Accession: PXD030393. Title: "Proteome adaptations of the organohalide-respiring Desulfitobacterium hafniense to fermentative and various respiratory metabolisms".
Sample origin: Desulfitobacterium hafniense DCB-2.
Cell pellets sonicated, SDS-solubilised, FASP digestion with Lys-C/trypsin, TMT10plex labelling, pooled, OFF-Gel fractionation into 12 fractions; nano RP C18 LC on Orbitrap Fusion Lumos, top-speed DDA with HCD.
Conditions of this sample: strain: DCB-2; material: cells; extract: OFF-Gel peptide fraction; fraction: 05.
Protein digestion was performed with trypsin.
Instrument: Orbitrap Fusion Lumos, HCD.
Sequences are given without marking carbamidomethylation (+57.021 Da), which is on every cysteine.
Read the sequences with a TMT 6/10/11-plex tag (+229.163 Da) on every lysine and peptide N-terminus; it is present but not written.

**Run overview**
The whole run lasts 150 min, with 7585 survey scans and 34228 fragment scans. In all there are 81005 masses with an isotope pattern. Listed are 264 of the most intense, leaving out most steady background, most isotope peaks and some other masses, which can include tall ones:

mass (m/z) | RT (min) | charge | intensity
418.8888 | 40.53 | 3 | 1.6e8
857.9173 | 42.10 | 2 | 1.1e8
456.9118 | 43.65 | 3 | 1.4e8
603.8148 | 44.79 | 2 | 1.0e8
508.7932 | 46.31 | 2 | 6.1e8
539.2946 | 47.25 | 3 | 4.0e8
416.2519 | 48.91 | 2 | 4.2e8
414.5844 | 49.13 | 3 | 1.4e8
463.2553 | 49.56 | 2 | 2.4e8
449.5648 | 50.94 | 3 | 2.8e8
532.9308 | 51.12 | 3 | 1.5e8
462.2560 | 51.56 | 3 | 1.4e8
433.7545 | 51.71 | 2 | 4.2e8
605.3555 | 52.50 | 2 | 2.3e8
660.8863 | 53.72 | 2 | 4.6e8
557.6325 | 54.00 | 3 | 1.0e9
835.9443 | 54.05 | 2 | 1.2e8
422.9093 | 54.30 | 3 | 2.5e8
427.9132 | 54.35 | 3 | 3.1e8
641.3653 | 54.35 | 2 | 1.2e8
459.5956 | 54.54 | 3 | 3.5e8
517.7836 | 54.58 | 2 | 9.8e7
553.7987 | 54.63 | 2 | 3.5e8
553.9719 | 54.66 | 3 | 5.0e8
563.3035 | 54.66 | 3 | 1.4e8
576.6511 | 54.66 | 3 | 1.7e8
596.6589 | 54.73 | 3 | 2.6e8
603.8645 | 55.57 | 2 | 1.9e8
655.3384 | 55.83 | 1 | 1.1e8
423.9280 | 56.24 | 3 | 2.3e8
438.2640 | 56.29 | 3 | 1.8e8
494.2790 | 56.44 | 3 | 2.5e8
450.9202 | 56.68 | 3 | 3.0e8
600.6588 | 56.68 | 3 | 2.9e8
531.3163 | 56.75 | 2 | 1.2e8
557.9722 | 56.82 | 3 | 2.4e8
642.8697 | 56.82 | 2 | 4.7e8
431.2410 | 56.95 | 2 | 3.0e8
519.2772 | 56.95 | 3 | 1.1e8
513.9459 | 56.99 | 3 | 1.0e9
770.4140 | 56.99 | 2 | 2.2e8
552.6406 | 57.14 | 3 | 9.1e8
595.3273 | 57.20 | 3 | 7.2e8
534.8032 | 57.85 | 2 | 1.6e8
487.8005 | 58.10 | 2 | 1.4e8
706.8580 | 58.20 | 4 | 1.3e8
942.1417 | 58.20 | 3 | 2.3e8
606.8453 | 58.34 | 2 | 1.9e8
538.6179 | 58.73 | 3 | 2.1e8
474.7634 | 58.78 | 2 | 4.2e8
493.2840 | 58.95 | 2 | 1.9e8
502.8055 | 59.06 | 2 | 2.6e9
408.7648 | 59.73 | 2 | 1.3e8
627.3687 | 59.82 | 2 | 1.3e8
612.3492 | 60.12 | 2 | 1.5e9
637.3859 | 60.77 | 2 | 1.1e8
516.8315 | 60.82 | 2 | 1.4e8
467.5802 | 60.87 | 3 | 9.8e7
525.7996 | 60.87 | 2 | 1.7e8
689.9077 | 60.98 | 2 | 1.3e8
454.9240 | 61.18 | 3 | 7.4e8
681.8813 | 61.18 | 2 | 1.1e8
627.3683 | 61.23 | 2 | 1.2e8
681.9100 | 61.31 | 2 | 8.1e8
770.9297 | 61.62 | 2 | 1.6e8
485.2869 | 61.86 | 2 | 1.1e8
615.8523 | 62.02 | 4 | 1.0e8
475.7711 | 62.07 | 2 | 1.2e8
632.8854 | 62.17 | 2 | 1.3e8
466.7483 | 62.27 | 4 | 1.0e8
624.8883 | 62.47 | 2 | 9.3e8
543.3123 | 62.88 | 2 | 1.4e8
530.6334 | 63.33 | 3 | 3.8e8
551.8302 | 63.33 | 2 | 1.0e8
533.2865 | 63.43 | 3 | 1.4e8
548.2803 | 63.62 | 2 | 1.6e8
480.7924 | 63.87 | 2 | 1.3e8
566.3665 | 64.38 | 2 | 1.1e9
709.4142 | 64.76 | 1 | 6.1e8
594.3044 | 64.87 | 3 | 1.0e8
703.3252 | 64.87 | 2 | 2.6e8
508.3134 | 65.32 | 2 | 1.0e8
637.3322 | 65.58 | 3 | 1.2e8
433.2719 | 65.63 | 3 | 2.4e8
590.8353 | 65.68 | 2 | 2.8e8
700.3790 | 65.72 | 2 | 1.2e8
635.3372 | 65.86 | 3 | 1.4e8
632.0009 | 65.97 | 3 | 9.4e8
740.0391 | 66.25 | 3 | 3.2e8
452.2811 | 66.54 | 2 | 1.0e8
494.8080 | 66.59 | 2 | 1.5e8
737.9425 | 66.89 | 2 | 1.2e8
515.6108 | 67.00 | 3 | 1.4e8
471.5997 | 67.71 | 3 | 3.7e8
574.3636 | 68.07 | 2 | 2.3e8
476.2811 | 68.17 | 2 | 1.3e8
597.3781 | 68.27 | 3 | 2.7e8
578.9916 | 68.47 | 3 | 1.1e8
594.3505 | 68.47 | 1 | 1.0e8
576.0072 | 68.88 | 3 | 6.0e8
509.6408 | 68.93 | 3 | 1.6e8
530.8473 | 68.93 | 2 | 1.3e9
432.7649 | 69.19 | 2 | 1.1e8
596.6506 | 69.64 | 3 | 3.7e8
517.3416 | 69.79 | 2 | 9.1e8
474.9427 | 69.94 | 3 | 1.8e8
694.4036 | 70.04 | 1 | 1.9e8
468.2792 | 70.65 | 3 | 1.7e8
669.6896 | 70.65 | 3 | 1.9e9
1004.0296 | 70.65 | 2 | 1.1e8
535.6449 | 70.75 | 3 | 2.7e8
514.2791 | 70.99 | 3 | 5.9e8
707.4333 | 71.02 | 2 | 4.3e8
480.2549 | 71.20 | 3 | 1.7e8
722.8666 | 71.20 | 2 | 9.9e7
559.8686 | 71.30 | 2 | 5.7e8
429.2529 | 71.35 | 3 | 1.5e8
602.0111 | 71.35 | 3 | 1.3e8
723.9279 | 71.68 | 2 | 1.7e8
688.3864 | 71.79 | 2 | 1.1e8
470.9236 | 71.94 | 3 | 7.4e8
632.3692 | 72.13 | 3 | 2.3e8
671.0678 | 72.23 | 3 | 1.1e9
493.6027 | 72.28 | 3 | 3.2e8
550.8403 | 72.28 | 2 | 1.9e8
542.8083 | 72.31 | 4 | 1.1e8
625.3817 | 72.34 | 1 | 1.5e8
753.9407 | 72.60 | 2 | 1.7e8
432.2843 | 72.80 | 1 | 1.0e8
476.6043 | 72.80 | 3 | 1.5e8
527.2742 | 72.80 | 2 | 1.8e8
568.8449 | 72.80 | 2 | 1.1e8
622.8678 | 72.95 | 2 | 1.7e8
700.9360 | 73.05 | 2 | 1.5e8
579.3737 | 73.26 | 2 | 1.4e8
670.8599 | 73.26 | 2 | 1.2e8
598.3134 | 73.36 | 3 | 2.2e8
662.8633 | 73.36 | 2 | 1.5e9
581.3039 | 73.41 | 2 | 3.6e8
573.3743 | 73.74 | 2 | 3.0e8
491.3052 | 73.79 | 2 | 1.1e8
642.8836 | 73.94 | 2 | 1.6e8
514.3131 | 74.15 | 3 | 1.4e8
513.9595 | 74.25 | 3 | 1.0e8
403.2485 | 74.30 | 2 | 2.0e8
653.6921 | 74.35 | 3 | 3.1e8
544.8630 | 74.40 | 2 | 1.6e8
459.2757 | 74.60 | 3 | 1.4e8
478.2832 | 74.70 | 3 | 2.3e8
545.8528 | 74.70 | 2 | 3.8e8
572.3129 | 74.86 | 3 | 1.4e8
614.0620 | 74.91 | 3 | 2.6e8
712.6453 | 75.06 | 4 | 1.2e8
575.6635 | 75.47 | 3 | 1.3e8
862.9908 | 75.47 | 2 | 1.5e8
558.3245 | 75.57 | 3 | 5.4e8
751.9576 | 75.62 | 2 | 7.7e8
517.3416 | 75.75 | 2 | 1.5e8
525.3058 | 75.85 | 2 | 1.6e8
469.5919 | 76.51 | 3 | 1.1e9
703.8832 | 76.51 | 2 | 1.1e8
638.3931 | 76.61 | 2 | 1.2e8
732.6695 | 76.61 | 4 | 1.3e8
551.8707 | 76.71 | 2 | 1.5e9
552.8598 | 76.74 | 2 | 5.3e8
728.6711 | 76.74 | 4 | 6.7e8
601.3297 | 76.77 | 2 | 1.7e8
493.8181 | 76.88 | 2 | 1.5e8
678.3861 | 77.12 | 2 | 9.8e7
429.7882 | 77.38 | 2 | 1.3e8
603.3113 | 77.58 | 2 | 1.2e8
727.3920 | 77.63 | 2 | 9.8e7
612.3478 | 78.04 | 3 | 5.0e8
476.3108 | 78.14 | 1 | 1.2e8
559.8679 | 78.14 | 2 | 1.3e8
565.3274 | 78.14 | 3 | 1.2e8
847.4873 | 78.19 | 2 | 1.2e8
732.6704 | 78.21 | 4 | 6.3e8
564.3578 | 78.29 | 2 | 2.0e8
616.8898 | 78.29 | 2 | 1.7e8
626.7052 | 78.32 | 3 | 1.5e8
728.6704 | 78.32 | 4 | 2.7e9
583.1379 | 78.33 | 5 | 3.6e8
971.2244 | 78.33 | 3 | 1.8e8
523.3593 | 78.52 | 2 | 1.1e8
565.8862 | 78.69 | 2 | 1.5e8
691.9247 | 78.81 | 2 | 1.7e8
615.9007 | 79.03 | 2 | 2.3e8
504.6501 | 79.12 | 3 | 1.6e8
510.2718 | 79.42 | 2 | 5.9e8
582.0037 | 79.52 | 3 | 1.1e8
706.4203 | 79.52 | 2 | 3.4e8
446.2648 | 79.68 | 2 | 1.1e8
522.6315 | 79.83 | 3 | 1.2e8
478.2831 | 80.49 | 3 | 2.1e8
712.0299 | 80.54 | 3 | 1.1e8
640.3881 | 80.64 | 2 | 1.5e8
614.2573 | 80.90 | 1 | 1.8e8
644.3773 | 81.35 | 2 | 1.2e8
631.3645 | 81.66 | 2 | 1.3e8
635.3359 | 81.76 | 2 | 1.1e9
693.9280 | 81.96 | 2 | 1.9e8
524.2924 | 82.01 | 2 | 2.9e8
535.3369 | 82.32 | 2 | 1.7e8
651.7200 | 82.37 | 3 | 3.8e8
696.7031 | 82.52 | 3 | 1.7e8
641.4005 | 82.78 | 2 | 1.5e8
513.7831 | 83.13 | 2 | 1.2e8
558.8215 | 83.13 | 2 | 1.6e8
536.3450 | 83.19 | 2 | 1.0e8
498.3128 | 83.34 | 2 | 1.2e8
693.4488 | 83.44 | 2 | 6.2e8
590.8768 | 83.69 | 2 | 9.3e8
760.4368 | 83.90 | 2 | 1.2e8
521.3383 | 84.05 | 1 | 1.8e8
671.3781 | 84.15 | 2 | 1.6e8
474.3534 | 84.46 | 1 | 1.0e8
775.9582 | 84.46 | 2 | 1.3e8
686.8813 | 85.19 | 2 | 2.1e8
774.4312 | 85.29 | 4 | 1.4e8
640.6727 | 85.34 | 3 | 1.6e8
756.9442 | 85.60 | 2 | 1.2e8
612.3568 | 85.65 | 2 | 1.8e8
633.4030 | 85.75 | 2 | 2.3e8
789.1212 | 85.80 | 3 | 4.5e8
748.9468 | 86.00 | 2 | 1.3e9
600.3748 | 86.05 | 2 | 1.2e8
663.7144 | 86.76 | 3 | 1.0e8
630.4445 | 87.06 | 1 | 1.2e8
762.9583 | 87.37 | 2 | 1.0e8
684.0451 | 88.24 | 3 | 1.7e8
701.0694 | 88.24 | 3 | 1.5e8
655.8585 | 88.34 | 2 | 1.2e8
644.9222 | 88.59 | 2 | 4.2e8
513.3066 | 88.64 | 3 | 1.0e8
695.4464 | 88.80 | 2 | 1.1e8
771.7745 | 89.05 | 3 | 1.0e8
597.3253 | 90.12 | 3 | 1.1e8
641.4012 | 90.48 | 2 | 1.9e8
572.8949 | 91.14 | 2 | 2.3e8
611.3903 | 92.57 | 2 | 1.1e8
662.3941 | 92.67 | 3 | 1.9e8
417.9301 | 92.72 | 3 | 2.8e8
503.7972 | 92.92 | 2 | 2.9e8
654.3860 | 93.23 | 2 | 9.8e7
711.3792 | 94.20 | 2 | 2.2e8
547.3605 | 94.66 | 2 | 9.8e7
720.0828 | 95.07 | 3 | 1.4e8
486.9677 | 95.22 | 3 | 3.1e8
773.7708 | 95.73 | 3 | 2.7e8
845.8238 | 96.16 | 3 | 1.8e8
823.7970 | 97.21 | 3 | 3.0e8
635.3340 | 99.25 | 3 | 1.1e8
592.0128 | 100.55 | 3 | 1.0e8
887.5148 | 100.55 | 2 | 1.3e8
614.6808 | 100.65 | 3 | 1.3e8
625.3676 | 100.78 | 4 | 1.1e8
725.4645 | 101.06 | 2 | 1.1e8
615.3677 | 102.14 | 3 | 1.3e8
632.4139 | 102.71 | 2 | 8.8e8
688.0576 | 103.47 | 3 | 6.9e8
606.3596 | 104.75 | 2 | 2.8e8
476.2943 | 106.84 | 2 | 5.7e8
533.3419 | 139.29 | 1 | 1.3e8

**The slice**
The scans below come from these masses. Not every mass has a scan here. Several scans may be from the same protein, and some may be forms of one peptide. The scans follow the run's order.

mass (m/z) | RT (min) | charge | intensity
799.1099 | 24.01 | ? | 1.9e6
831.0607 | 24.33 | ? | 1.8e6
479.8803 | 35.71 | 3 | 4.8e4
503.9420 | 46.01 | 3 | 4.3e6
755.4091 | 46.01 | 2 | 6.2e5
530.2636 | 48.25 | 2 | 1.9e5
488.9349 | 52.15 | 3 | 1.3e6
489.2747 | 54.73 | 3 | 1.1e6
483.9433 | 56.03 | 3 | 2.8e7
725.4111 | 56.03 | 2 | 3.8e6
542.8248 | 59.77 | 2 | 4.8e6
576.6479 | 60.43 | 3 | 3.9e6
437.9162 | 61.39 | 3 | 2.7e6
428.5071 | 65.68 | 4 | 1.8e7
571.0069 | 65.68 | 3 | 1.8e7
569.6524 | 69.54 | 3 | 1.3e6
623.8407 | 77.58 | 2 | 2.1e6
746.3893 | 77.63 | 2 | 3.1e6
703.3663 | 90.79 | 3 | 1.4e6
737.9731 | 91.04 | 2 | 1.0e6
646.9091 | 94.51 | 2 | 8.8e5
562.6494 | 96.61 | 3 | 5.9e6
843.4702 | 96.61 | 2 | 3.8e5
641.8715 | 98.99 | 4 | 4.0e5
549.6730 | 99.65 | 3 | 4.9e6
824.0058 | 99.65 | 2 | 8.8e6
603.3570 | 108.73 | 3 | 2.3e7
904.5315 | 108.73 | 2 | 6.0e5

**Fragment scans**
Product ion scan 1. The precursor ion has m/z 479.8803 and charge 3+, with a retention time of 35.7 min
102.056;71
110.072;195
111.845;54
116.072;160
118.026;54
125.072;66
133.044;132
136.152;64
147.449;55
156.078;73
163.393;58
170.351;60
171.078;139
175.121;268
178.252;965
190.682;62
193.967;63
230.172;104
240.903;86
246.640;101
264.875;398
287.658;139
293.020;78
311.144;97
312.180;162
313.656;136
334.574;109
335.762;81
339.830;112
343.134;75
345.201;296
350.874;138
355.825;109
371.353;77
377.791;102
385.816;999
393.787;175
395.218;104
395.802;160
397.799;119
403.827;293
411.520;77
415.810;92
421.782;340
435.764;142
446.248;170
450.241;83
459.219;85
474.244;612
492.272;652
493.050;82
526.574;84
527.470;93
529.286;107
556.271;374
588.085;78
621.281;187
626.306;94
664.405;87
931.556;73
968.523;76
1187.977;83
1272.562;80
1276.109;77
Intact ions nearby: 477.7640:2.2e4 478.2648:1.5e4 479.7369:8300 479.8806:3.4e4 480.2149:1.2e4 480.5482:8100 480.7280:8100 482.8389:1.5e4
Fragment matches: 175.121 is y1, 312.180 is y2, 459.219 is y3, 556.271 is y4, 345.201 is b1, 474.244 is b2, 621.281 is b3, 395.218 is y3-CH4SO, 492.272 is y4-CH4SO, 446.248 is a2, 102.056 is imm(E), 110.072 is imm(H), 133.044 is imm(C(cam)), 230.172 is cleaved tag
Sequence: DEM(+15.99)CTPM(+15.99)HR (99%)

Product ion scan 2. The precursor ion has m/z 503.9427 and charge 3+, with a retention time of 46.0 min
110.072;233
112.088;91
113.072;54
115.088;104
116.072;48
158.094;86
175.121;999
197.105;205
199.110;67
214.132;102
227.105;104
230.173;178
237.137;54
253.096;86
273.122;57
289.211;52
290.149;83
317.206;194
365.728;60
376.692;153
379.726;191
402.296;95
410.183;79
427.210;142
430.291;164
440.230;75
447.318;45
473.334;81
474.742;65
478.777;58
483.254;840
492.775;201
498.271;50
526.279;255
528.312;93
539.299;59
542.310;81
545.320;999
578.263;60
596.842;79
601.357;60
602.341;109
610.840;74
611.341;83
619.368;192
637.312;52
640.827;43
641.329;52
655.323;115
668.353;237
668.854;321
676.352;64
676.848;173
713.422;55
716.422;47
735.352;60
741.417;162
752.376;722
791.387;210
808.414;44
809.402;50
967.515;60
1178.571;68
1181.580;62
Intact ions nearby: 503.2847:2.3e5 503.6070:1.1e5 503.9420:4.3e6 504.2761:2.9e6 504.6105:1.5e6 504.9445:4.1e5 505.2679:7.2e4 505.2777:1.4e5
Fragment matches: 175.121 is y1, 290.149 is y2, 427.210 is y3, 526.279 is y4, 655.323 is y5, 752.376 is y6, 376.692 is y6^2, 483.254 is y8^2, 317.206 is b1, 430.291 is b2, 545.320 is b3, 602.341 is b4, 379.726 is b5^2, 492.775 is b7^2, 542.310 is b8^2, 610.840 is b9^2, 668.353 is b10^2, 158.094 is y1-NH3, 273.122 is y2-NH3, 410.183 is y3-NH3, 637.312 is y5-H2O, 735.352 is y6-NH3, 474.742 is y8-NH3^2, 741.417 is b5-NH3, 967.515 is b7-NH3, 289.211 is a1, 402.296 is a2, 498.271 is precursor-NH3^3, 199.110 is internal PE-CO, 214.132 is internal GR, 227.105 is internal PE, 237.137 is internal VH, 253.096 is internal HD, 440.230 is internal GRPE, 578.263 is internal PEVHD, 110.072 is imm(H), 112.088 is imm(R-NH3), 230.173 is cleaved tag, 611.341 is b9^2 M+1, 668.854 is b10^2 M+1
Sequence: SIDGRPEVHDR (99%)

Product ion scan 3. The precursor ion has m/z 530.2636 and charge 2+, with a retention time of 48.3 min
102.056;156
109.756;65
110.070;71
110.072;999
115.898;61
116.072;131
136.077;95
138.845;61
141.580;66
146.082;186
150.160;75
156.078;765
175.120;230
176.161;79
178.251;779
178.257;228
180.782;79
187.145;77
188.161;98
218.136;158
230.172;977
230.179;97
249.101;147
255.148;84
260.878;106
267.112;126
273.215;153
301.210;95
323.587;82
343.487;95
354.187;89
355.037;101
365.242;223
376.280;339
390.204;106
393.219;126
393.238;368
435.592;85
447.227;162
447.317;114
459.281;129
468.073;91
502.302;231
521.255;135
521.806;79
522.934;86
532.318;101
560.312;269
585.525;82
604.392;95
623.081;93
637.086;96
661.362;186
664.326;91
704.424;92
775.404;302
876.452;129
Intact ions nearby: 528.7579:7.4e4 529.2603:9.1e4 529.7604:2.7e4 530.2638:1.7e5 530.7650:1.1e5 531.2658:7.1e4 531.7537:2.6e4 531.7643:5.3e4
Fragment matches: 156.078 is y1, 390.204 is b1, 447.227 is b2, 560.312 is b3, 661.362 is b4, 775.404 is b5, 267.112 is y2-H2O, 532.318 is a3, 521.255 is precursor-H2O^2, 102.056 is imm(E), 110.072 is imm(H), 230.172 is cleaved tag
Sequence: CGLTNEH (98%)

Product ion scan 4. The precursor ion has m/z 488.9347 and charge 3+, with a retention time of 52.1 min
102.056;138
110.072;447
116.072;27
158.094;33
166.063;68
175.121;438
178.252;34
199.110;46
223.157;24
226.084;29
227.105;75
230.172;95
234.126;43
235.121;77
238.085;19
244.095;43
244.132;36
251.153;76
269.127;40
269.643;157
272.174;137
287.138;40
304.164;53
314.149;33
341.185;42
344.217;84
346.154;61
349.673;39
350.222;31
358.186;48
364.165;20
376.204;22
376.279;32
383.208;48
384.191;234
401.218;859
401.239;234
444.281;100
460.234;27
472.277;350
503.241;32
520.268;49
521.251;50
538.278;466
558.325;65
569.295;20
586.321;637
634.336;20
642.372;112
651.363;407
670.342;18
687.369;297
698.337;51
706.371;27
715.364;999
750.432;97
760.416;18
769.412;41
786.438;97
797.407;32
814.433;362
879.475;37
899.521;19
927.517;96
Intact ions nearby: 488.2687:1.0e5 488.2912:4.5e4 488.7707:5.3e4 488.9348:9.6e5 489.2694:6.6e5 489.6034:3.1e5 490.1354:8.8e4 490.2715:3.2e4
Fragment matches: 175.121 is y1, 304.164 is y2, 401.218 is y3, 538.278 is y4, 269.643 is y4^2, 651.363 is y5, 750.432 is y6, 879.475 is y7, 344.217 is b1, 401.239 is b2, 472.277 is b3, 586.321 is b4, 715.364 is b5, 814.433 is b6, 927.517 is b7, 158.094 is y1-NH3, 287.138 is y2-NH3, 383.208 is y3-H2O, 384.191 is y3-NH3, 520.268 is y4-H2O, 521.251 is y4-NH3, 634.336 is y5-NH3, 569.295 is b4-NH3, 698.337 is b5-NH3, 797.407 is b6-NH3, 444.281 is a3, 558.325 is a4, 687.369 is a5, 786.438 is a6, 899.521 is a7, 199.110 is internal PE-CO, 223.157 is internal IH-CO, 226.084 is internal NE-H2O, 227.105 is internal PE, 235.121 is internal HP, 244.095 is internal NE, 251.153 is internal IH, 346.154 is internal HPE-H2O, 350.222 is internal VIH, 364.165 is internal HPE, 102.056 is imm(E), 110.072 is imm(H), 230.172 is cleaved tag
Sequence: NGANEVIHPER (99%)

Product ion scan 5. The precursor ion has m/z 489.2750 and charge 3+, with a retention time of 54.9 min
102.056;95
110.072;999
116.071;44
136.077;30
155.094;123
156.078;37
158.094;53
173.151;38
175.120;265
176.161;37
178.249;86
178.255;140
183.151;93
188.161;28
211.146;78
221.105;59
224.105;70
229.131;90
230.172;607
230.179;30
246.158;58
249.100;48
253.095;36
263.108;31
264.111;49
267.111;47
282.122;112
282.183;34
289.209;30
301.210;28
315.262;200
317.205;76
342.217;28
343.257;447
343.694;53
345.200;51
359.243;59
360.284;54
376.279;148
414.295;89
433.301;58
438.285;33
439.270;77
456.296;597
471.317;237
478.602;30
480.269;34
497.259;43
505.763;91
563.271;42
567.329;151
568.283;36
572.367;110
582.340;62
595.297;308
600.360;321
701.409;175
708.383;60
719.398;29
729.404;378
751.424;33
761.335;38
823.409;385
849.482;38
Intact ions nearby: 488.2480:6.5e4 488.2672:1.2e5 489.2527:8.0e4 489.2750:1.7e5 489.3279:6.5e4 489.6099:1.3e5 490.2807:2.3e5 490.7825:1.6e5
Fragment matches: 175.120 is y1, 246.158 is y2, 359.243 is y3, 456.296 is y4, 343.257 is b1, 471.317 is b2, 600.360 is b3, 729.404 is b4, 505.763 is b6^2, 158.094 is y1-NH3, 229.131 is y2-NH3, 342.217 is y3-NH3, 438.285 is y4-H2O, 439.270 is y4-NH3, 567.329 is y5-NH3, 315.262 is a1, 572.367 is a3, 701.409 is a4, 183.151 is internal PL-CO, 211.146 is internal PL, 282.122 is internal H(+15.99)Q, 282.183 is internal PLA, 102.056 is imm(E), 110.072 is imm(H), 230.172 is cleaved tag
Sequence: LQEEH(+15.99)QPLAR (75%)

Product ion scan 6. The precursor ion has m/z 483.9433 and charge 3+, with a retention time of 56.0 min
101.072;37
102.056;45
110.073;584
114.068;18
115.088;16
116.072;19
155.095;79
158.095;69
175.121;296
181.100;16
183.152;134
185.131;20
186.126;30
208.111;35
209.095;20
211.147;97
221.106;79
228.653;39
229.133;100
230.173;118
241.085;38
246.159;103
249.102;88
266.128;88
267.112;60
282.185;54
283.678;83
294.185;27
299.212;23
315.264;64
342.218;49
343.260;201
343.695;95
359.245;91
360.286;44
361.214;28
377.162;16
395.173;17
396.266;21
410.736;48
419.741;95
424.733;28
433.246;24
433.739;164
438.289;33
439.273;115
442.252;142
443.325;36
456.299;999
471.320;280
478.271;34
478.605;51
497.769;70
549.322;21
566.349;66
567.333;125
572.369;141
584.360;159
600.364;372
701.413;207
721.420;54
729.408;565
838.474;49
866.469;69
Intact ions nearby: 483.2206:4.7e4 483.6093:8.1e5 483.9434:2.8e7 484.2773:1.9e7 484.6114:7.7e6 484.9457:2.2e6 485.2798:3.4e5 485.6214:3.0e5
Fragment matches: 175.121 is y1, 246.159 is y2, 359.245 is y3, 456.299 is y4, 228.653 is y4^2, 584.360 is y5, 721.420 is y6, 361.214 is y6^2, 343.260 is b1, 471.320 is b2, 600.364 is b3, 729.408 is b4, 866.469 is b5, 433.739 is b5^2, 497.769 is b6^2, 158.095 is y1-NH3, 229.133 is y2-NH3, 342.218 is y3-NH3, 438.289 is y4-H2O, 439.273 is y4-NH3, 567.333 is y5-NH3, 424.733 is b5-H2O^2, 315.264 is a1, 443.325 is a2, 572.369 is a3, 701.413 is a4, 838.474 is a5, 478.271 is precursor-NH3^3, 183.152 is internal PL-CO, 185.131 is internal LA, 211.147 is internal PL, 249.102 is internal EH-H2O, 266.128 is internal HQ, 267.112 is internal EH, 282.185 is internal PLA, 377.162 is internal EHQ-H2O, 395.173 is internal EHQ, 101.072 is imm(Q), 102.056 is imm(E), 110.073 is imm(H), 230.173 is cleaved tag, 478.605 is precursor-NH3^3 M+1
Sequence: LQEEHQPLAR (99%)

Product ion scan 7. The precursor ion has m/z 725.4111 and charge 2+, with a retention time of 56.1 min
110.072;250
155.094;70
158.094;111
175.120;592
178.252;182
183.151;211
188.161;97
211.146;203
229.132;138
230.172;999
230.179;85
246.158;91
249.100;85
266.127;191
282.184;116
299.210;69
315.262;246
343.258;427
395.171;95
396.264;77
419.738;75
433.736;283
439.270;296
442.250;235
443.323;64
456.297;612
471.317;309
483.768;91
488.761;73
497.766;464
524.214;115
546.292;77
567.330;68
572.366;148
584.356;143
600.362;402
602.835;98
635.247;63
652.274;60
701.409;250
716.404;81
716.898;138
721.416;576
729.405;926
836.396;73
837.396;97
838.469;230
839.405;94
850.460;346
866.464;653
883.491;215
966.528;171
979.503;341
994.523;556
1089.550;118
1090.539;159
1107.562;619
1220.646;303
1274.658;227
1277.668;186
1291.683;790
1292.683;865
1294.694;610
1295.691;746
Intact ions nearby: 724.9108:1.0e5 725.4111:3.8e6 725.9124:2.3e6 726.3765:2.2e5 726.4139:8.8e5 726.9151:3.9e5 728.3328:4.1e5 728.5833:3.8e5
Same neutral mass as scan 6, at another charge and at about the same time. Recurring here: that scan's b5, b5^2, b6^2, y1, y2, y4, y5 and y6.
Fragment matches: 175.120 is y1, 246.158 is y2, 456.297 is y4, 584.356 is y5, 721.416 is y6, 850.460 is y7, 979.503 is y8, 1107.562 is y9, 343.258 is b1, 471.317 is b2, 600.362 is b3, 729.405 is b4, 866.464 is b5, 433.736 is b5^2, 994.523 is b6, 497.766 is b6^2, 546.292 is b7^2, 602.835 is b8^2, 158.094 is y1-NH3, 229.132 is y2-NH3, 439.270 is y4-NH3, 567.330 is y5-NH3, 1089.550 is y9-H2O, 1090.539 is y9-NH3, 488.761 is b6-H2O^2, 315.262 is a1, 443.323 is a2, 572.366 is a3, 701.409 is a4, 838.469 is a5, 966.528 is a6, 716.404 is precursor-H2O^2, 716.898 is precursor-NH3^2, 183.151 is internal PL-CO, 211.146 is internal PL, 266.127 is internal HQ, 282.184 is internal PLA, 395.171 is internal EHQ, 524.214 is internal QEEH, 110.072 is imm(H), 230.172 is cleaved tag
Sequence: LQEEHQPLAR (99%)

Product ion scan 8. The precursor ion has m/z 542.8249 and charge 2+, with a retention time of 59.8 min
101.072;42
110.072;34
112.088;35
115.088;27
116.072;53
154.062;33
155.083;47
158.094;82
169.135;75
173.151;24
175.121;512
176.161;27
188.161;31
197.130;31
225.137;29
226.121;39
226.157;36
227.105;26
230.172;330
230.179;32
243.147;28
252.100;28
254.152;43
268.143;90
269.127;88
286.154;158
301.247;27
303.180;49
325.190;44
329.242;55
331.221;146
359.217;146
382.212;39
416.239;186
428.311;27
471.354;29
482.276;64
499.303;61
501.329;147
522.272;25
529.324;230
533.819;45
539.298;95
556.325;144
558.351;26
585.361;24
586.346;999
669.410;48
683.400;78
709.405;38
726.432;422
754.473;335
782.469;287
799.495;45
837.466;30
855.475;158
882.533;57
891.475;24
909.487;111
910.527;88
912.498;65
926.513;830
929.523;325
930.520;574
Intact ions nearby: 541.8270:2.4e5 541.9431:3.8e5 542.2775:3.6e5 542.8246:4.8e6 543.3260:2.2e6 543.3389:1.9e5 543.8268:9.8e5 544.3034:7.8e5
Fragment matches: 175.121 is y1, 303.180 is y2, 499.303 is y4, 556.325 is y5, 669.410 is y6, 726.432 is y7, 359.217 is b1, 416.239 is b2, 529.324 is b3, 586.346 is b4, 683.400 is b5, 782.469 is b6, 910.527 is b7, 158.094 is y1-NH3, 286.154 is y2-NH3, 482.276 is y4-NH3, 539.298 is y5-NH3, 709.405 is y7-NH3, 331.221 is a1, 501.329 is a3, 558.351 is a4, 754.473 is a6, 882.533 is a7, 533.819 is precursor-H2O^2, 155.083 is internal GP, 169.135 is internal PV-CO, 197.130 is internal PV, 254.152 is internal GPV, 325.190 is internal PVQ, 382.212 is internal GPVQ, 101.072 is imm(Q), 112.088 is imm(R-NH3), 230.172 is cleaved tag
Sequence: EGLGPVQR (99%)

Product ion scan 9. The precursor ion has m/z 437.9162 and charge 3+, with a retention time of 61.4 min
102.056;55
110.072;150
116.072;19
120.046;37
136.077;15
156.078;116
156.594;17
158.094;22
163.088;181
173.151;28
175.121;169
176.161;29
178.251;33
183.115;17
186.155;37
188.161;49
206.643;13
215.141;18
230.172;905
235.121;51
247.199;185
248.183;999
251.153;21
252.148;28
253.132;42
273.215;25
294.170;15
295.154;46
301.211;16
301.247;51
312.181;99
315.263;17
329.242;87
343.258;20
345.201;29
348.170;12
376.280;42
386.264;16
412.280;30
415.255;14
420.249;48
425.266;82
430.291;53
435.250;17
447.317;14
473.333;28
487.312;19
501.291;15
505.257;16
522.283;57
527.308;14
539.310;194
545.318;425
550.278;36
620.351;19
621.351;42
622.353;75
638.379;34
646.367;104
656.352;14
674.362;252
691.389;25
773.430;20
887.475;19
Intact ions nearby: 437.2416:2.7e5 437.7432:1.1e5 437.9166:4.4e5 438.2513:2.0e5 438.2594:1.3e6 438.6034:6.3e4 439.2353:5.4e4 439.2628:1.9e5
Fragment matches: 175.121 is y1, 312.181 is y2, 156.594 is y2^2, 425.266 is y3, 539.310 is y4, 638.379 is y5, 329.242 is b1, 430.291 is b2, 545.318 is b3, 674.362 is b4, 773.430 is b5, 887.475 is b6, 158.094 is y1-NH3, 294.170 is y2-H2O, 295.154 is y2-NH3, 522.283 is y4-NH3, 621.351 is y5-NH3, 412.280 is b2-H2O, 527.308 is b3-H2O, 656.352 is b4-H2O, 301.247 is a1, 646.367 is a4, 102.056 is imm(E), 110.072 is imm(H), 230.172 is cleaved tag
Sequence: VTDEVNLHR (99%)

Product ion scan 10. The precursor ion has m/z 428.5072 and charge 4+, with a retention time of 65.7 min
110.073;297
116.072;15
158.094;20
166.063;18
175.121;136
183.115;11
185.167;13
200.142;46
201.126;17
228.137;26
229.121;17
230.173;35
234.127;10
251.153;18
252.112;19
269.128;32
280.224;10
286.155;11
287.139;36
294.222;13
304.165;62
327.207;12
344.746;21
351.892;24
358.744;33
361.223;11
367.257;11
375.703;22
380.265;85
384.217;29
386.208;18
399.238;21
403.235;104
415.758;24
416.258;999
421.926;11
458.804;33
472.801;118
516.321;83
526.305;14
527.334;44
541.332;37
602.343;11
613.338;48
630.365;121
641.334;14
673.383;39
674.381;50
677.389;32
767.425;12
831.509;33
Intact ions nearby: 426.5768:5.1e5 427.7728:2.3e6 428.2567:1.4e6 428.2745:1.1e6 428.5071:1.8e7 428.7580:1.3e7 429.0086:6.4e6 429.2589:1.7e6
Fragment matches: 175.121 is y1, 304.165 is y2, 403.235 is y3, 516.321 is y4, 630.365 is y5, 767.425 is y6, 384.217 is y6^2, 294.222 is b1^2, 358.744 is b2^2, 831.509 is b3, 416.258 is b3^2, 472.801 is b4^2, 541.332 is b5^2, 361.223 is b5^3, 399.238 is b6^3, 158.094 is y1-NH3, 286.155 is y2-H2O, 287.139 is y2-NH3, 386.208 is y3-NH3, 613.338 is y5-NH3, 375.703 is y6-NH3^2, 200.142 is internal NL-CO, 201.126 is internal DI-CO, 228.137 is internal NL, 229.121 is internal DI, 251.153 is internal IH, 252.112 is internal HN, 327.207 is internal NLV, 110.073 is imm(H), 230.173 is cleaved tag
Sequence: KEDIHNLVER (99%)

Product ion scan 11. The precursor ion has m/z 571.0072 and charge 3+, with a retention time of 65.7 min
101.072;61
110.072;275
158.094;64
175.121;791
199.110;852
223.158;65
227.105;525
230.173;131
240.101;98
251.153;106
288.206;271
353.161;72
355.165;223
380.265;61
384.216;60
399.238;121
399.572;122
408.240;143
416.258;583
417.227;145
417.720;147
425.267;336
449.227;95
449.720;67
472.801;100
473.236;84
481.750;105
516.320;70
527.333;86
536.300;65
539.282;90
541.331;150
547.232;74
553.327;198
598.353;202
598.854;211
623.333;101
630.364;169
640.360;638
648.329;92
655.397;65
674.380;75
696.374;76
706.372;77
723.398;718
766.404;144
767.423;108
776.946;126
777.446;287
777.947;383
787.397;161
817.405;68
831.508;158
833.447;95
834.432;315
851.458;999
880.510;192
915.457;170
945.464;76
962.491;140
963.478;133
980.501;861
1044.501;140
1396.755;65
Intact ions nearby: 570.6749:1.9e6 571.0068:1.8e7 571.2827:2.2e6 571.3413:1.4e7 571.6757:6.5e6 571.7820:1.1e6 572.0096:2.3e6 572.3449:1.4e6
Same neutral mass as scan 10, in a different charge state and at about the same time. Shared peaks include scan 10's b3^2, b4^2, b5^2, y1, y4, y5, y6 and y6^2.
Fragment matches: 175.121 is y1, 516.320 is y4, 630.364 is y5, 767.423 is y6, 384.216 is y6^2, 880.510 is y7, 831.508 is b3, 416.258 is b3^2, 472.801 is b4^2, 541.331 is b5^2, 598.353 is b6^2, 158.094 is y1-NH3, 110.072 is imm(H), 230.173 is cleaved tag, 598.854 is b6^2 M+1
Sequence: KEDIHNLVER (99%)

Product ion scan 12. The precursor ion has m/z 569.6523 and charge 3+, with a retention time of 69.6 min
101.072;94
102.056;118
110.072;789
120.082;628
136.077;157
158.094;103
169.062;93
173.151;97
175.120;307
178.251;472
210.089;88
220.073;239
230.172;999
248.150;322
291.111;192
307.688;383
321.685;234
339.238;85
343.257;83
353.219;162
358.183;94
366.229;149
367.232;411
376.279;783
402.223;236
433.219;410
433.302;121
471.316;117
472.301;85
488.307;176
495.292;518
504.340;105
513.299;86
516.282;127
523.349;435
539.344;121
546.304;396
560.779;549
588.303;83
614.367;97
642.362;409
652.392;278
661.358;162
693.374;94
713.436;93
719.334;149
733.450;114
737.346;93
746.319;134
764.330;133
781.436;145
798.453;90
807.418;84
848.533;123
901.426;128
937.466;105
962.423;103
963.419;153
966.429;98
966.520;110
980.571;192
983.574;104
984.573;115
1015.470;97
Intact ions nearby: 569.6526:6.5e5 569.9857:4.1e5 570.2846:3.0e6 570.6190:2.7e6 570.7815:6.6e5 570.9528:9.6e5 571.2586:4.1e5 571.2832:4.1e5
Fragment matches: 376.279 is y1, 523.349 is y2, 652.392 is y3, 781.436 is y4, 966.520 is y6, 367.232 is b1, 495.292 is b2, 248.150 is b2^2, 642.362 is b3, 321.685 is b3^2, 798.453 is b5, 339.238 is a1, 614.367 is a3, 101.072 is imm(Q), 102.056 is imm(E), 110.072 is imm(H), 120.082 is imm(F), 230.172 is cleaved tag
Sequence: HQFVGQEEFK (99%)

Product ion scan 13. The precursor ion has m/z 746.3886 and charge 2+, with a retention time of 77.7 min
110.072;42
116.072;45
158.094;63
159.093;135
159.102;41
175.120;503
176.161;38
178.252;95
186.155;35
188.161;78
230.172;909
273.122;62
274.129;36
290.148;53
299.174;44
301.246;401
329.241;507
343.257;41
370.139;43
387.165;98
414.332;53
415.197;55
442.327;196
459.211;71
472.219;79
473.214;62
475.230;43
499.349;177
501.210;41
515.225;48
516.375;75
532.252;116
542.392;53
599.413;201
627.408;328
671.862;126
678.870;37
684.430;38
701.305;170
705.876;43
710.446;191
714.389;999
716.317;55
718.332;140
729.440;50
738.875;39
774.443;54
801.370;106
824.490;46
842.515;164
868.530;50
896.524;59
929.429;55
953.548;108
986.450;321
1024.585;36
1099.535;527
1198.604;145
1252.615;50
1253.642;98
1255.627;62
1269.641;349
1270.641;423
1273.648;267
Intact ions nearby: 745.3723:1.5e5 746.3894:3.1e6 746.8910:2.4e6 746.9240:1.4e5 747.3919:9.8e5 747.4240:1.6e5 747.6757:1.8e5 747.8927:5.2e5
Fragment matches: 175.120 is y1, 290.148 is y2, 475.230 is y4, 532.252 is y5, 718.332 is y6, 329.241 is b1, 442.327 is b2, 499.349 is b3, 627.408 is b4, 774.443 is b5, 158.094 is y1-NH3, 273.122 is y2-NH3, 387.165 is y3-NH3, 515.225 is y5-NH3, 701.305 is y6-NH3, 801.370 is y7-CH4SO, 929.429 is y8-CH4SO, 986.450 is y9-CH4SO, 1099.535 is y10-CH4SO, 710.446 is b5-CH4SO, 896.524 is b6-CH4SO, 953.548 is b7-CH4SO, 1024.585 is b8-CH4SO, 301.246 is a1, 414.332 is a2, 599.413 is a4, 714.389 is precursor-CH4SO^2, 299.174 is internal LGQ, 159.093 is imm(W), 230.172 is cleaved tag
Sequence: VLGQM(+15.99)WGANDR (99%)

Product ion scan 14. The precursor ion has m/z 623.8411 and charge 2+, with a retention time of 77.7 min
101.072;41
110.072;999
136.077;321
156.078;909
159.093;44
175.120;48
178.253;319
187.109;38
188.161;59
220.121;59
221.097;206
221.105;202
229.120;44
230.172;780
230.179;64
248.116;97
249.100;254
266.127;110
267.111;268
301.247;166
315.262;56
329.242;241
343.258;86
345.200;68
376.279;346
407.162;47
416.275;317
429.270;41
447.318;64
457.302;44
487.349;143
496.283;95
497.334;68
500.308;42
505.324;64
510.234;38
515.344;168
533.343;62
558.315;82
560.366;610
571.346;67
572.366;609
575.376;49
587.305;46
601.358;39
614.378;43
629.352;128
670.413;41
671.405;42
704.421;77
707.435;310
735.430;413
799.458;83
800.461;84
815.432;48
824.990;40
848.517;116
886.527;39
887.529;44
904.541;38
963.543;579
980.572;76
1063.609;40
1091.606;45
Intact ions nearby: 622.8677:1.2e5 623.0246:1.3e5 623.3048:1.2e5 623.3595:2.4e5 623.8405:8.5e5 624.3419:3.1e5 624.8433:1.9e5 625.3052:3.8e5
Fragment matches: 156.078 is y1, 329.242 is b1, 416.275 is b2, 515.344 is b3, 572.366 is b4, 735.430 is b5, 848.517 is b6, 963.543 is b7, 1091.606 is b8, 266.127 is y2-H2O, 267.111 is y2-NH3, 248.116 is y4-NH3^2, 497.334 is b3-H2O, 301.247 is a1, 487.349 is a3, 707.435 is a5, 1063.609 is a8, 187.109 is internal SV, 229.120 is internal LD, 101.072 is imm(Q), 110.072 is imm(H), 136.077 is imm(Y), 230.172 is cleaved tag
Sequence: VSVGYLDQH (99%)

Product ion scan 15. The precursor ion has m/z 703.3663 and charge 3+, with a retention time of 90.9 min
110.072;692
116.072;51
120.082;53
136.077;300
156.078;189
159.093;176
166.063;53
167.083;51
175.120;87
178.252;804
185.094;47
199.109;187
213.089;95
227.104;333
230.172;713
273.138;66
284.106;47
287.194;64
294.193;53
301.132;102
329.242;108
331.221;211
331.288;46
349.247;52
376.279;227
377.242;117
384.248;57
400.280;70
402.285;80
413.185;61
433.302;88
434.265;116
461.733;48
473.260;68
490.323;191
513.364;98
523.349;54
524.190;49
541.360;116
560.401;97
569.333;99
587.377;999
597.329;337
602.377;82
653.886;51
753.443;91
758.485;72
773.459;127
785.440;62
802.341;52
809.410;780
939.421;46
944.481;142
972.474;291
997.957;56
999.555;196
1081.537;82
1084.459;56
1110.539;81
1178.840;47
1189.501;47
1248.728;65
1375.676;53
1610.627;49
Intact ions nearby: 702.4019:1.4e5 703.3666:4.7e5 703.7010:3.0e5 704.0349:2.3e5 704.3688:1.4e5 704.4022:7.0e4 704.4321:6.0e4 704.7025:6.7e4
Fragment matches: 376.279 is y1, 433.302 is y2, 490.323 is y3, 587.377 is y4, 294.193 is y4^2, 773.459 is y5, 999.555 is y7, 377.242 is b1, 434.265 is b2, 597.329 is b3, 809.410 is b5, 972.474 is b6, 349.247 is a1, 569.333 is a3, 944.481 is a6, 185.094 is internal PD-CO, 199.109 is internal PE-CO, 213.089 is internal PD, 227.104 is internal PE, 273.138 is internal YH-CO, 301.132 is internal YH, 413.185 is internal PEW, 110.072 is imm(H), 120.082 is imm(F), 136.077 is imm(Y), 159.093 is imm(W), 230.172 is cleaved tag
Sequence: FGYPDYHPEWPGGK (99%)

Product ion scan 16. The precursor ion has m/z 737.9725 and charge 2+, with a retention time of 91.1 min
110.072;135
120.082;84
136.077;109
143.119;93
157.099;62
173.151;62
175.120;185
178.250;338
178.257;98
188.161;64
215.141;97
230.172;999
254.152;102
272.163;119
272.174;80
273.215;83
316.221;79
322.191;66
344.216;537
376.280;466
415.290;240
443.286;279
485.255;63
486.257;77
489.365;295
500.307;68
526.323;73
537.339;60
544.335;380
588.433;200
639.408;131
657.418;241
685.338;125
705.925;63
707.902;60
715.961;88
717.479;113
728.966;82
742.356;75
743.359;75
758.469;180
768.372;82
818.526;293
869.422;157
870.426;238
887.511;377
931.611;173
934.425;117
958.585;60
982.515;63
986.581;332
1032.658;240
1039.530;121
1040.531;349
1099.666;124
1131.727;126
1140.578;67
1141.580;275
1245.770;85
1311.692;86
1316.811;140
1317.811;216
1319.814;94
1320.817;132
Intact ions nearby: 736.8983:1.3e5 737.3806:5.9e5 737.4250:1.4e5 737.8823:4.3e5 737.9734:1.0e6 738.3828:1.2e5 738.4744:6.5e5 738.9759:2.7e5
Fragment matches: 376.280 is y1, 489.365 is y2, 588.433 is y3, 717.479 is y4, 818.526 is y5, 931.611 is y6, 1032.658 is y7, 1131.727 is y8, 344.216 is b1, 443.286 is b2, 544.335 is b3, 657.418 is b4, 758.469 is b5, 887.511 is b6, 986.581 is b7, 1099.666 is b8, 526.323 is b3-H2O, 639.408 is b4-H2O, 316.221 is a1, 415.290 is a2, 958.585 is a7, 728.966 is precursor-H2O^2, 215.141 is internal TI, 230.172 is cleaved tag
Sequence: NVTITEVIK (99%)

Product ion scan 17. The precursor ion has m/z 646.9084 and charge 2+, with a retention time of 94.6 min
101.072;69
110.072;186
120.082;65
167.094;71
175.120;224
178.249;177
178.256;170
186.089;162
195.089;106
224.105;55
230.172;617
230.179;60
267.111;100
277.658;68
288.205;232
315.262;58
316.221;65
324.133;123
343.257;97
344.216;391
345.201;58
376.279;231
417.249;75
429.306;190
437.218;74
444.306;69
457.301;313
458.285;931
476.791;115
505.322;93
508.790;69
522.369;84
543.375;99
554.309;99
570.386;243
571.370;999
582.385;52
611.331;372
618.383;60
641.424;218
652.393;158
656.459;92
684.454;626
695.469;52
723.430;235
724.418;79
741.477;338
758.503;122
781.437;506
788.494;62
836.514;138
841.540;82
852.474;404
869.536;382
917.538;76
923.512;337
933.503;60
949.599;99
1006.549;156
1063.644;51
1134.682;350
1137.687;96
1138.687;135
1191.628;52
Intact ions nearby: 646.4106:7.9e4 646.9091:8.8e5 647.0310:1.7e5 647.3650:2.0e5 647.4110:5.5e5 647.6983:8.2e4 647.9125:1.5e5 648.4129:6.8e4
Fragment matches: 376.279 is y1, 505.322 is y2, 652.393 is y3, 723.430 is y4, 836.514 is y5, 949.599 is y6, 344.216 is b1, 457.301 is b2, 570.386 is b3, 641.424 is b4, 788.494 is b5, 917.538 is b6, 316.221 is a1, 429.306 is a2, 120.082 is imm(F), 230.172 is cleaved tag
Sequence: NLLAFEK (99%)

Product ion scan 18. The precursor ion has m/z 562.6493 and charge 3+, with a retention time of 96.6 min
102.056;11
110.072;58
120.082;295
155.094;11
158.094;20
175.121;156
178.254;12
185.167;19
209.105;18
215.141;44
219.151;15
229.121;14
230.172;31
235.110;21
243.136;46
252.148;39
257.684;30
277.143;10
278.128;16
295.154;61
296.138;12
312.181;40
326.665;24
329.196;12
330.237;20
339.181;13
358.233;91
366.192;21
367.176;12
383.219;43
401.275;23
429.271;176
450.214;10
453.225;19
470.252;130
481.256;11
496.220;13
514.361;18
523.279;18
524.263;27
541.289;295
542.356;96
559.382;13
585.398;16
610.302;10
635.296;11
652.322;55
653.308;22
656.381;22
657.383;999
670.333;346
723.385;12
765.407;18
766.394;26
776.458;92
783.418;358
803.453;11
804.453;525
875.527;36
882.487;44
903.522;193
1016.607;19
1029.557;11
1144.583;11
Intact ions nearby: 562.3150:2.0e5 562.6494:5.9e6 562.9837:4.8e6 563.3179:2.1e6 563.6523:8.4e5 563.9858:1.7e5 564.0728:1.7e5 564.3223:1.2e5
Fragment matches: 175.121 is y1, 312.181 is y2, 383.219 is y3, 470.252 is y4, 541.289 is y5, 670.333 is y6, 783.418 is y7, 882.487 is y8, 1029.557 is y9, 1144.583 is y10, 358.233 is b1, 429.271 is b2, 542.356 is b3, 657.383 is b4, 804.453 is b5, 903.522 is b6, 1016.607 is b7, 158.094 is y1-NH3, 295.154 is y2-NH3, 366.192 is y3-NH3, 453.225 is y4-NH3, 523.279 is y5-H2O, 524.263 is y5-NH3, 652.322 is y6-H2O, 653.308 is y6-NH3, 326.665 is y6-H2O^2, 765.407 is y7-H2O, 766.394 is y7-NH3, 330.237 is a1, 401.275 is a2, 514.361 is a3, 776.458 is a5, 875.527 is a6, 209.105 is internal AH, 215.141 is internal LE-CO, 229.121 is internal ID, 243.136 is internal LE, 278.128 is internal SAH-H2O, 296.138 is internal SAH, 367.176 is internal ASAH, 102.056 is imm(E), 110.072 is imm(H), 120.082 is imm(F), 230.172 is cleaved tag
Sequence: QAIDFVLEASAHR (99%)

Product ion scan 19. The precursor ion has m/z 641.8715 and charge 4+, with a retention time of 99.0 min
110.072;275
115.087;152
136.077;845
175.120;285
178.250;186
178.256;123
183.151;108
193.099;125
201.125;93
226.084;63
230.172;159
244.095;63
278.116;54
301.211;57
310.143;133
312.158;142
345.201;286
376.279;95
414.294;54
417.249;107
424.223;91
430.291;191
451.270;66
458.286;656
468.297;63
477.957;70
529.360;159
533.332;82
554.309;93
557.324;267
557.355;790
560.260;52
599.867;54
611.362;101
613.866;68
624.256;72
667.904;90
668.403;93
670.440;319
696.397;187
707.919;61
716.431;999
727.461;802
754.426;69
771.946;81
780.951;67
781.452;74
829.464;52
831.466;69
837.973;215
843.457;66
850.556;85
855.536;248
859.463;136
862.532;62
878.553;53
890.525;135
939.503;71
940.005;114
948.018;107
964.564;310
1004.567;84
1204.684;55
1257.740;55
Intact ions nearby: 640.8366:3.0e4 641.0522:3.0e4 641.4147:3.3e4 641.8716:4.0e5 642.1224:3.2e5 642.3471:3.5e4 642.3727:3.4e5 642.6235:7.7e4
Fragment matches: 175.120 is y1, 417.249 is y3, 554.309 is y4, 754.426 is y6, 964.564 is y8, 611.362 is y10^2, 667.904 is y11^2, 716.431 is y12^2, 477.957 is y12^3, 780.951 is y13^2, 837.973 is y14^2, 948.018 is y16^2, 345.201 is b1, 458.286 is b2, 557.355 is b3, 670.440 is b4, 727.461 is b5, 890.525 is b6, 1004.567 is b7, 1204.684 is y10-NH3, 707.919 is y12-NH3^2, 771.946 is y13-H2O^2, 829.464 is y14-NH3^2, 939.503 is y16-NH3^2, 430.291 is a2, 529.360 is a3, 862.532 is a6, 201.125 is internal LS, 226.084 is internal NE-H2O, 244.095 is internal NE, 278.116 is internal YN, 451.270 is internal LSLH, 468.297 is internal PLTR, 110.072 is imm(H), 136.077 is imm(Y), 230.172 is cleaved tag, 668.403 is y11^2 M+1, 781.452 is y13^2 M+1, 940.005 is y16-NH3^2 M+1
Sequence: DLVLGYNEPLTRPLSLHLER (99%)

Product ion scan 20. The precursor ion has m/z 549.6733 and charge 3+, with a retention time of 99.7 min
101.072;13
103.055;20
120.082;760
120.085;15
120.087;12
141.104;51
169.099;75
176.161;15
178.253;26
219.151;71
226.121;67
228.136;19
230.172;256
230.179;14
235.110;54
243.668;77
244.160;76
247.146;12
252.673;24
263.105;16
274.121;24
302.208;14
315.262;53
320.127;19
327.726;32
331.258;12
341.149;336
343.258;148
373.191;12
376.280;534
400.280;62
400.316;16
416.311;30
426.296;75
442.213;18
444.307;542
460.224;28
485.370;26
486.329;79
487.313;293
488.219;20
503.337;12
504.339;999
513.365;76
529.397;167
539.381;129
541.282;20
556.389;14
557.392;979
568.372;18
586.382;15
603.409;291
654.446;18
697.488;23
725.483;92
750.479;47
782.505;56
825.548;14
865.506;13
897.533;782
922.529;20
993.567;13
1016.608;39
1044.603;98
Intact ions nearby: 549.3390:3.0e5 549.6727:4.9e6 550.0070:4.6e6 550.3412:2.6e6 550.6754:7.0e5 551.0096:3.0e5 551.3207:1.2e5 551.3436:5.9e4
Fragment matches: 376.280 is y1, 504.339 is y2, 252.673 is y2^2, 603.409 is y3, 302.208 is y3^2, 750.479 is y4, 865.506 is y5, 922.529 is y6, 993.567 is y7, 343.258 is b1, 444.307 is b2, 557.392 is b3, 654.446 is b4, 725.483 is b5, 782.505 is b6, 897.533 is b7, 1044.603 is b8, 486.329 is y2-H2O, 487.313 is y2-NH3, 244.160 is y2-NH3^2, 586.382 is y3-NH3, 426.296 is b2-H2O, 539.381 is b3-H2O, 315.262 is a1, 416.311 is a2, 529.397 is a3, 697.488 is a5, 1016.608 is a8, 141.104 is internal PA-CO, 169.099 is internal PA, 219.151 is internal FV-CO, 226.121 is internal PAG, 228.136 is internal VQ, 235.110 is internal DF-CO, 247.146 is internal FV, 263.105 is internal DF, 320.127 is internal GDF, 341.149 is internal PAGD, 488.219 is internal PAGDF, 101.072 is imm(Q), 120.082 is imm(F), 230.172 is cleaved tag
Sequence: LTIPAGDFVQK (99%)

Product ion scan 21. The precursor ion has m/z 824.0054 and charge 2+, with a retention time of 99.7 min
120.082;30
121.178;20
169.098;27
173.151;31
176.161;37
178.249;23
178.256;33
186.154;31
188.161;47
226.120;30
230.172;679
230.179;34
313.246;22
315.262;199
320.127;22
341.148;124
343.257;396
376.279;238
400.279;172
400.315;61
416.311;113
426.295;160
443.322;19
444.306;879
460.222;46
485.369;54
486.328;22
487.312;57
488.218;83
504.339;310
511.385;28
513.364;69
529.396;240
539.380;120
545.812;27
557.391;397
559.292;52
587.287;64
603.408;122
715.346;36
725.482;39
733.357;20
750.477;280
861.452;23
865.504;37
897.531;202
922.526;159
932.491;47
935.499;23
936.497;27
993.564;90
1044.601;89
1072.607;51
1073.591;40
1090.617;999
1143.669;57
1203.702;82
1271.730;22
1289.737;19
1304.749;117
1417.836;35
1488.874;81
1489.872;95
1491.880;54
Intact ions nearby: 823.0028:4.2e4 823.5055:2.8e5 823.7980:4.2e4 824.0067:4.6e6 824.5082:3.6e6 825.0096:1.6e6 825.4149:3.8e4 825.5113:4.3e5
Same neutral mass as scan 20, at another charge and at about the same time. Recurring here: that scan's b8, y1, y2, y3, y4, y5, y6 and y7.
Fragment matches: 376.279 is y1, 504.339 is y2, 603.408 is y3, 750.477 is y4, 865.504 is y5, 922.526 is y6, 993.564 is y7, 1090.617 is y8, 545.812 is y8^2, 1203.702 is y9, 1304.749 is y10, 343.257 is b1, 444.306 is b2, 557.391 is b3, 725.482 is b5, 897.531 is b7, 1044.601 is b8, 1143.669 is b9, 1271.730 is b10, 486.328 is y2-H2O, 487.312 is y2-NH3, 1072.607 is y8-H2O, 1073.591 is y8-NH3, 426.295 is b2-H2O, 539.380 is b3-H2O, 315.262 is a1, 416.311 is a2, 529.396 is a3, 169.098 is internal PA, 226.120 is internal PAG, 320.127 is internal GDF, 341.148 is internal PAGD, 488.218 is internal PAGDF, 587.287 is internal PAGDFV, 120.082 is imm(F), 230.172 is cleaved tag
Sequence: LTIPAGDFVQK (99%)

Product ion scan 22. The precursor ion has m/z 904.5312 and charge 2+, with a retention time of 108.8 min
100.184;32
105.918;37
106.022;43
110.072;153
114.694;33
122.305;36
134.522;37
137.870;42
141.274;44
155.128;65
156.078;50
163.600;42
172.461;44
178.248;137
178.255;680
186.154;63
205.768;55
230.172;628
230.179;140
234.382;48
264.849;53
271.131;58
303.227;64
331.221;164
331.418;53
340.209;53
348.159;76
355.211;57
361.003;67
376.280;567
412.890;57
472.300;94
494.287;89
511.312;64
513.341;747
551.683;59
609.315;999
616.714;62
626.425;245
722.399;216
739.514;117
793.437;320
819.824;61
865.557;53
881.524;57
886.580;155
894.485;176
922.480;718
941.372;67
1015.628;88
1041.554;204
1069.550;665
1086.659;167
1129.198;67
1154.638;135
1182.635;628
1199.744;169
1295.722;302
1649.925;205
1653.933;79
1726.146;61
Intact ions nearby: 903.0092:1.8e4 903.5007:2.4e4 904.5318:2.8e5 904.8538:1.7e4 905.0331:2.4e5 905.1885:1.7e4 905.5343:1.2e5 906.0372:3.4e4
Fragment matches: 376.280 is y1, 513.341 is y2, 626.425 is y3, 739.514 is y4, 886.580 is y5, 1015.628 is y6, 1086.659 is y7, 1199.744 is y8, 331.221 is b1, 494.287 is b2, 609.315 is b3, 722.399 is b4, 793.437 is b5, 922.480 is b6, 1069.550 is b7, 1182.635 is b8, 1295.722 is b9, 303.227 is a1, 894.485 is a6, 1041.554 is a7, 1154.638 is a8, 348.159 is internal AEF, 511.312 is internal FLIH, 110.072 is imm(H), 230.172 is cleaved tag
Sequence: TYDIAEFLIHK (99%)

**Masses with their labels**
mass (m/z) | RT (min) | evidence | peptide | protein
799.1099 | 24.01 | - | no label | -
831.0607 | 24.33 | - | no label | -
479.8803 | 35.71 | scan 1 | DEM(+15.99)CTPM(+15.99)HR | Molybdopterin oxidoreductase (B8FW62)
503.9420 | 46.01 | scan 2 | SIDGRPEVHDR | Radical SAM domain protein (B8G0H7)
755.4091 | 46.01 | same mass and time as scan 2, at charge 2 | SIDGRPEVHDR | Radical SAM domain protein (B8G0H7)
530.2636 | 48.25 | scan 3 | CGLTNEH | ABC transporter related (B8G096)
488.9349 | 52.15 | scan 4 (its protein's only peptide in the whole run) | NGANEVIHPER | TrkA-N domain protein (B8FPB0) (rests on one peptide)
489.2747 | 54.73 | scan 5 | LQEEH(+15.99)QPLAR (uncertain) | Radical SAM domain protein (B8G0H7), if the peptide is right
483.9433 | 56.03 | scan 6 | LQEEHQPLAR | Radical SAM domain protein (B8G0H7)
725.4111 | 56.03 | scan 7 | LQEEHQPLAR | Radical SAM domain protein (B8G0H7)
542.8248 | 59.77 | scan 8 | EGLGPVQR | Glycolate oxidase iron-sulfur subunit (B8FWM0)
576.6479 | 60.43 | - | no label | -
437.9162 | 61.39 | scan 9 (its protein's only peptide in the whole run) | VTDEVNLHR | 3D domain protein (B8FY34) (rests on one peptide)
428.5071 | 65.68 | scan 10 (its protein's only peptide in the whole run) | KEDIHNLVER | DUF2281 domain-containing protein (B8FR27) (rests on one peptide)
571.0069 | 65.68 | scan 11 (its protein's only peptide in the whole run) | KEDIHNLVER | DUF2281 domain-containing protein (B8FR27) (rests on one peptide)
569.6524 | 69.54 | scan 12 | HQFVGQEEFK | Radical SAM domain protein (B8G0H7)
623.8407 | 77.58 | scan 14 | VSVGYLDQH | ABC transporter related (B8G096)
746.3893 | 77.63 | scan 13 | VLGQM(+15.99)WGANDR | Flagellar hook protein FlgE (B8FTP1)
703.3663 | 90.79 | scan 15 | FGYPDYHPEWPGGK | Fumarate reductase/succinate dehydrogenase flavoprotein domain protein (B8FWV5)
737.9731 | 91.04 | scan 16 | NVTITEVIK | site-specific DNA-methyltransferase (adenine-specific) (B8FSH9)
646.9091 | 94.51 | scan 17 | NLLAFEK | Glycolate oxidase iron-sulfur subunit (B8FWM0)
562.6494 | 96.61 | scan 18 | QAIDFVLEASAHR | Radical SAM domain protein (B8G0H7)
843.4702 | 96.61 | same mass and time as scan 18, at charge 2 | QAIDFVLEASAHR | Radical SAM domain protein (B8G0H7)
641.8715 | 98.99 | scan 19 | DLVLGYNEPLTRPLSLHLER | ABC transporter related (B8G096)
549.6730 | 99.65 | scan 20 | LTIPAGDFVQK | Flagellar hook protein FlgE (B8FTP1)
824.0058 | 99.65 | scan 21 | LTIPAGDFVQK | Flagellar hook protein FlgE (B8FTP1)
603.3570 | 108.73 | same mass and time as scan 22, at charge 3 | TYDIAEFLIHK | Glycolate oxidase iron-sulfur subunit (B8FWM0)
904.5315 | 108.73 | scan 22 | TYDIAEFLIHK | Glycolate oxidase iron-sulfur subunit (B8FWM0)

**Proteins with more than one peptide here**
- Scans 2, 6, 7, 12 and 18: 4 peptides of Radical SAM domain protein (Dhaf_4919, B8G0H7). These scans cover residues 48-57, 149-161, 227-237 and 387-396 of its 476 residues. Scan 5 may belong here too.
- Scans 3, 14 and 19: 3 peptides of ABC transporter related (Dhaf_3134, B8G096). These scans cover residues 66-74, 330-349 and 427-433 of its 518 residues.
- Scans 8, 17 and 22: 3 peptides of Glycolate oxidase iron-sulfur subunit (Dhaf_4517, B8FWM0). These scans cover residues 241-247, 289-299 and 305-312 of its 434 residues.
- Scans 13, 20 and 21: 2 peptides of Flagellar hook protein FlgE (Dhaf_4124, B8FTP1). These scans cover residues 135-145 and 242-252 of its 426 residues.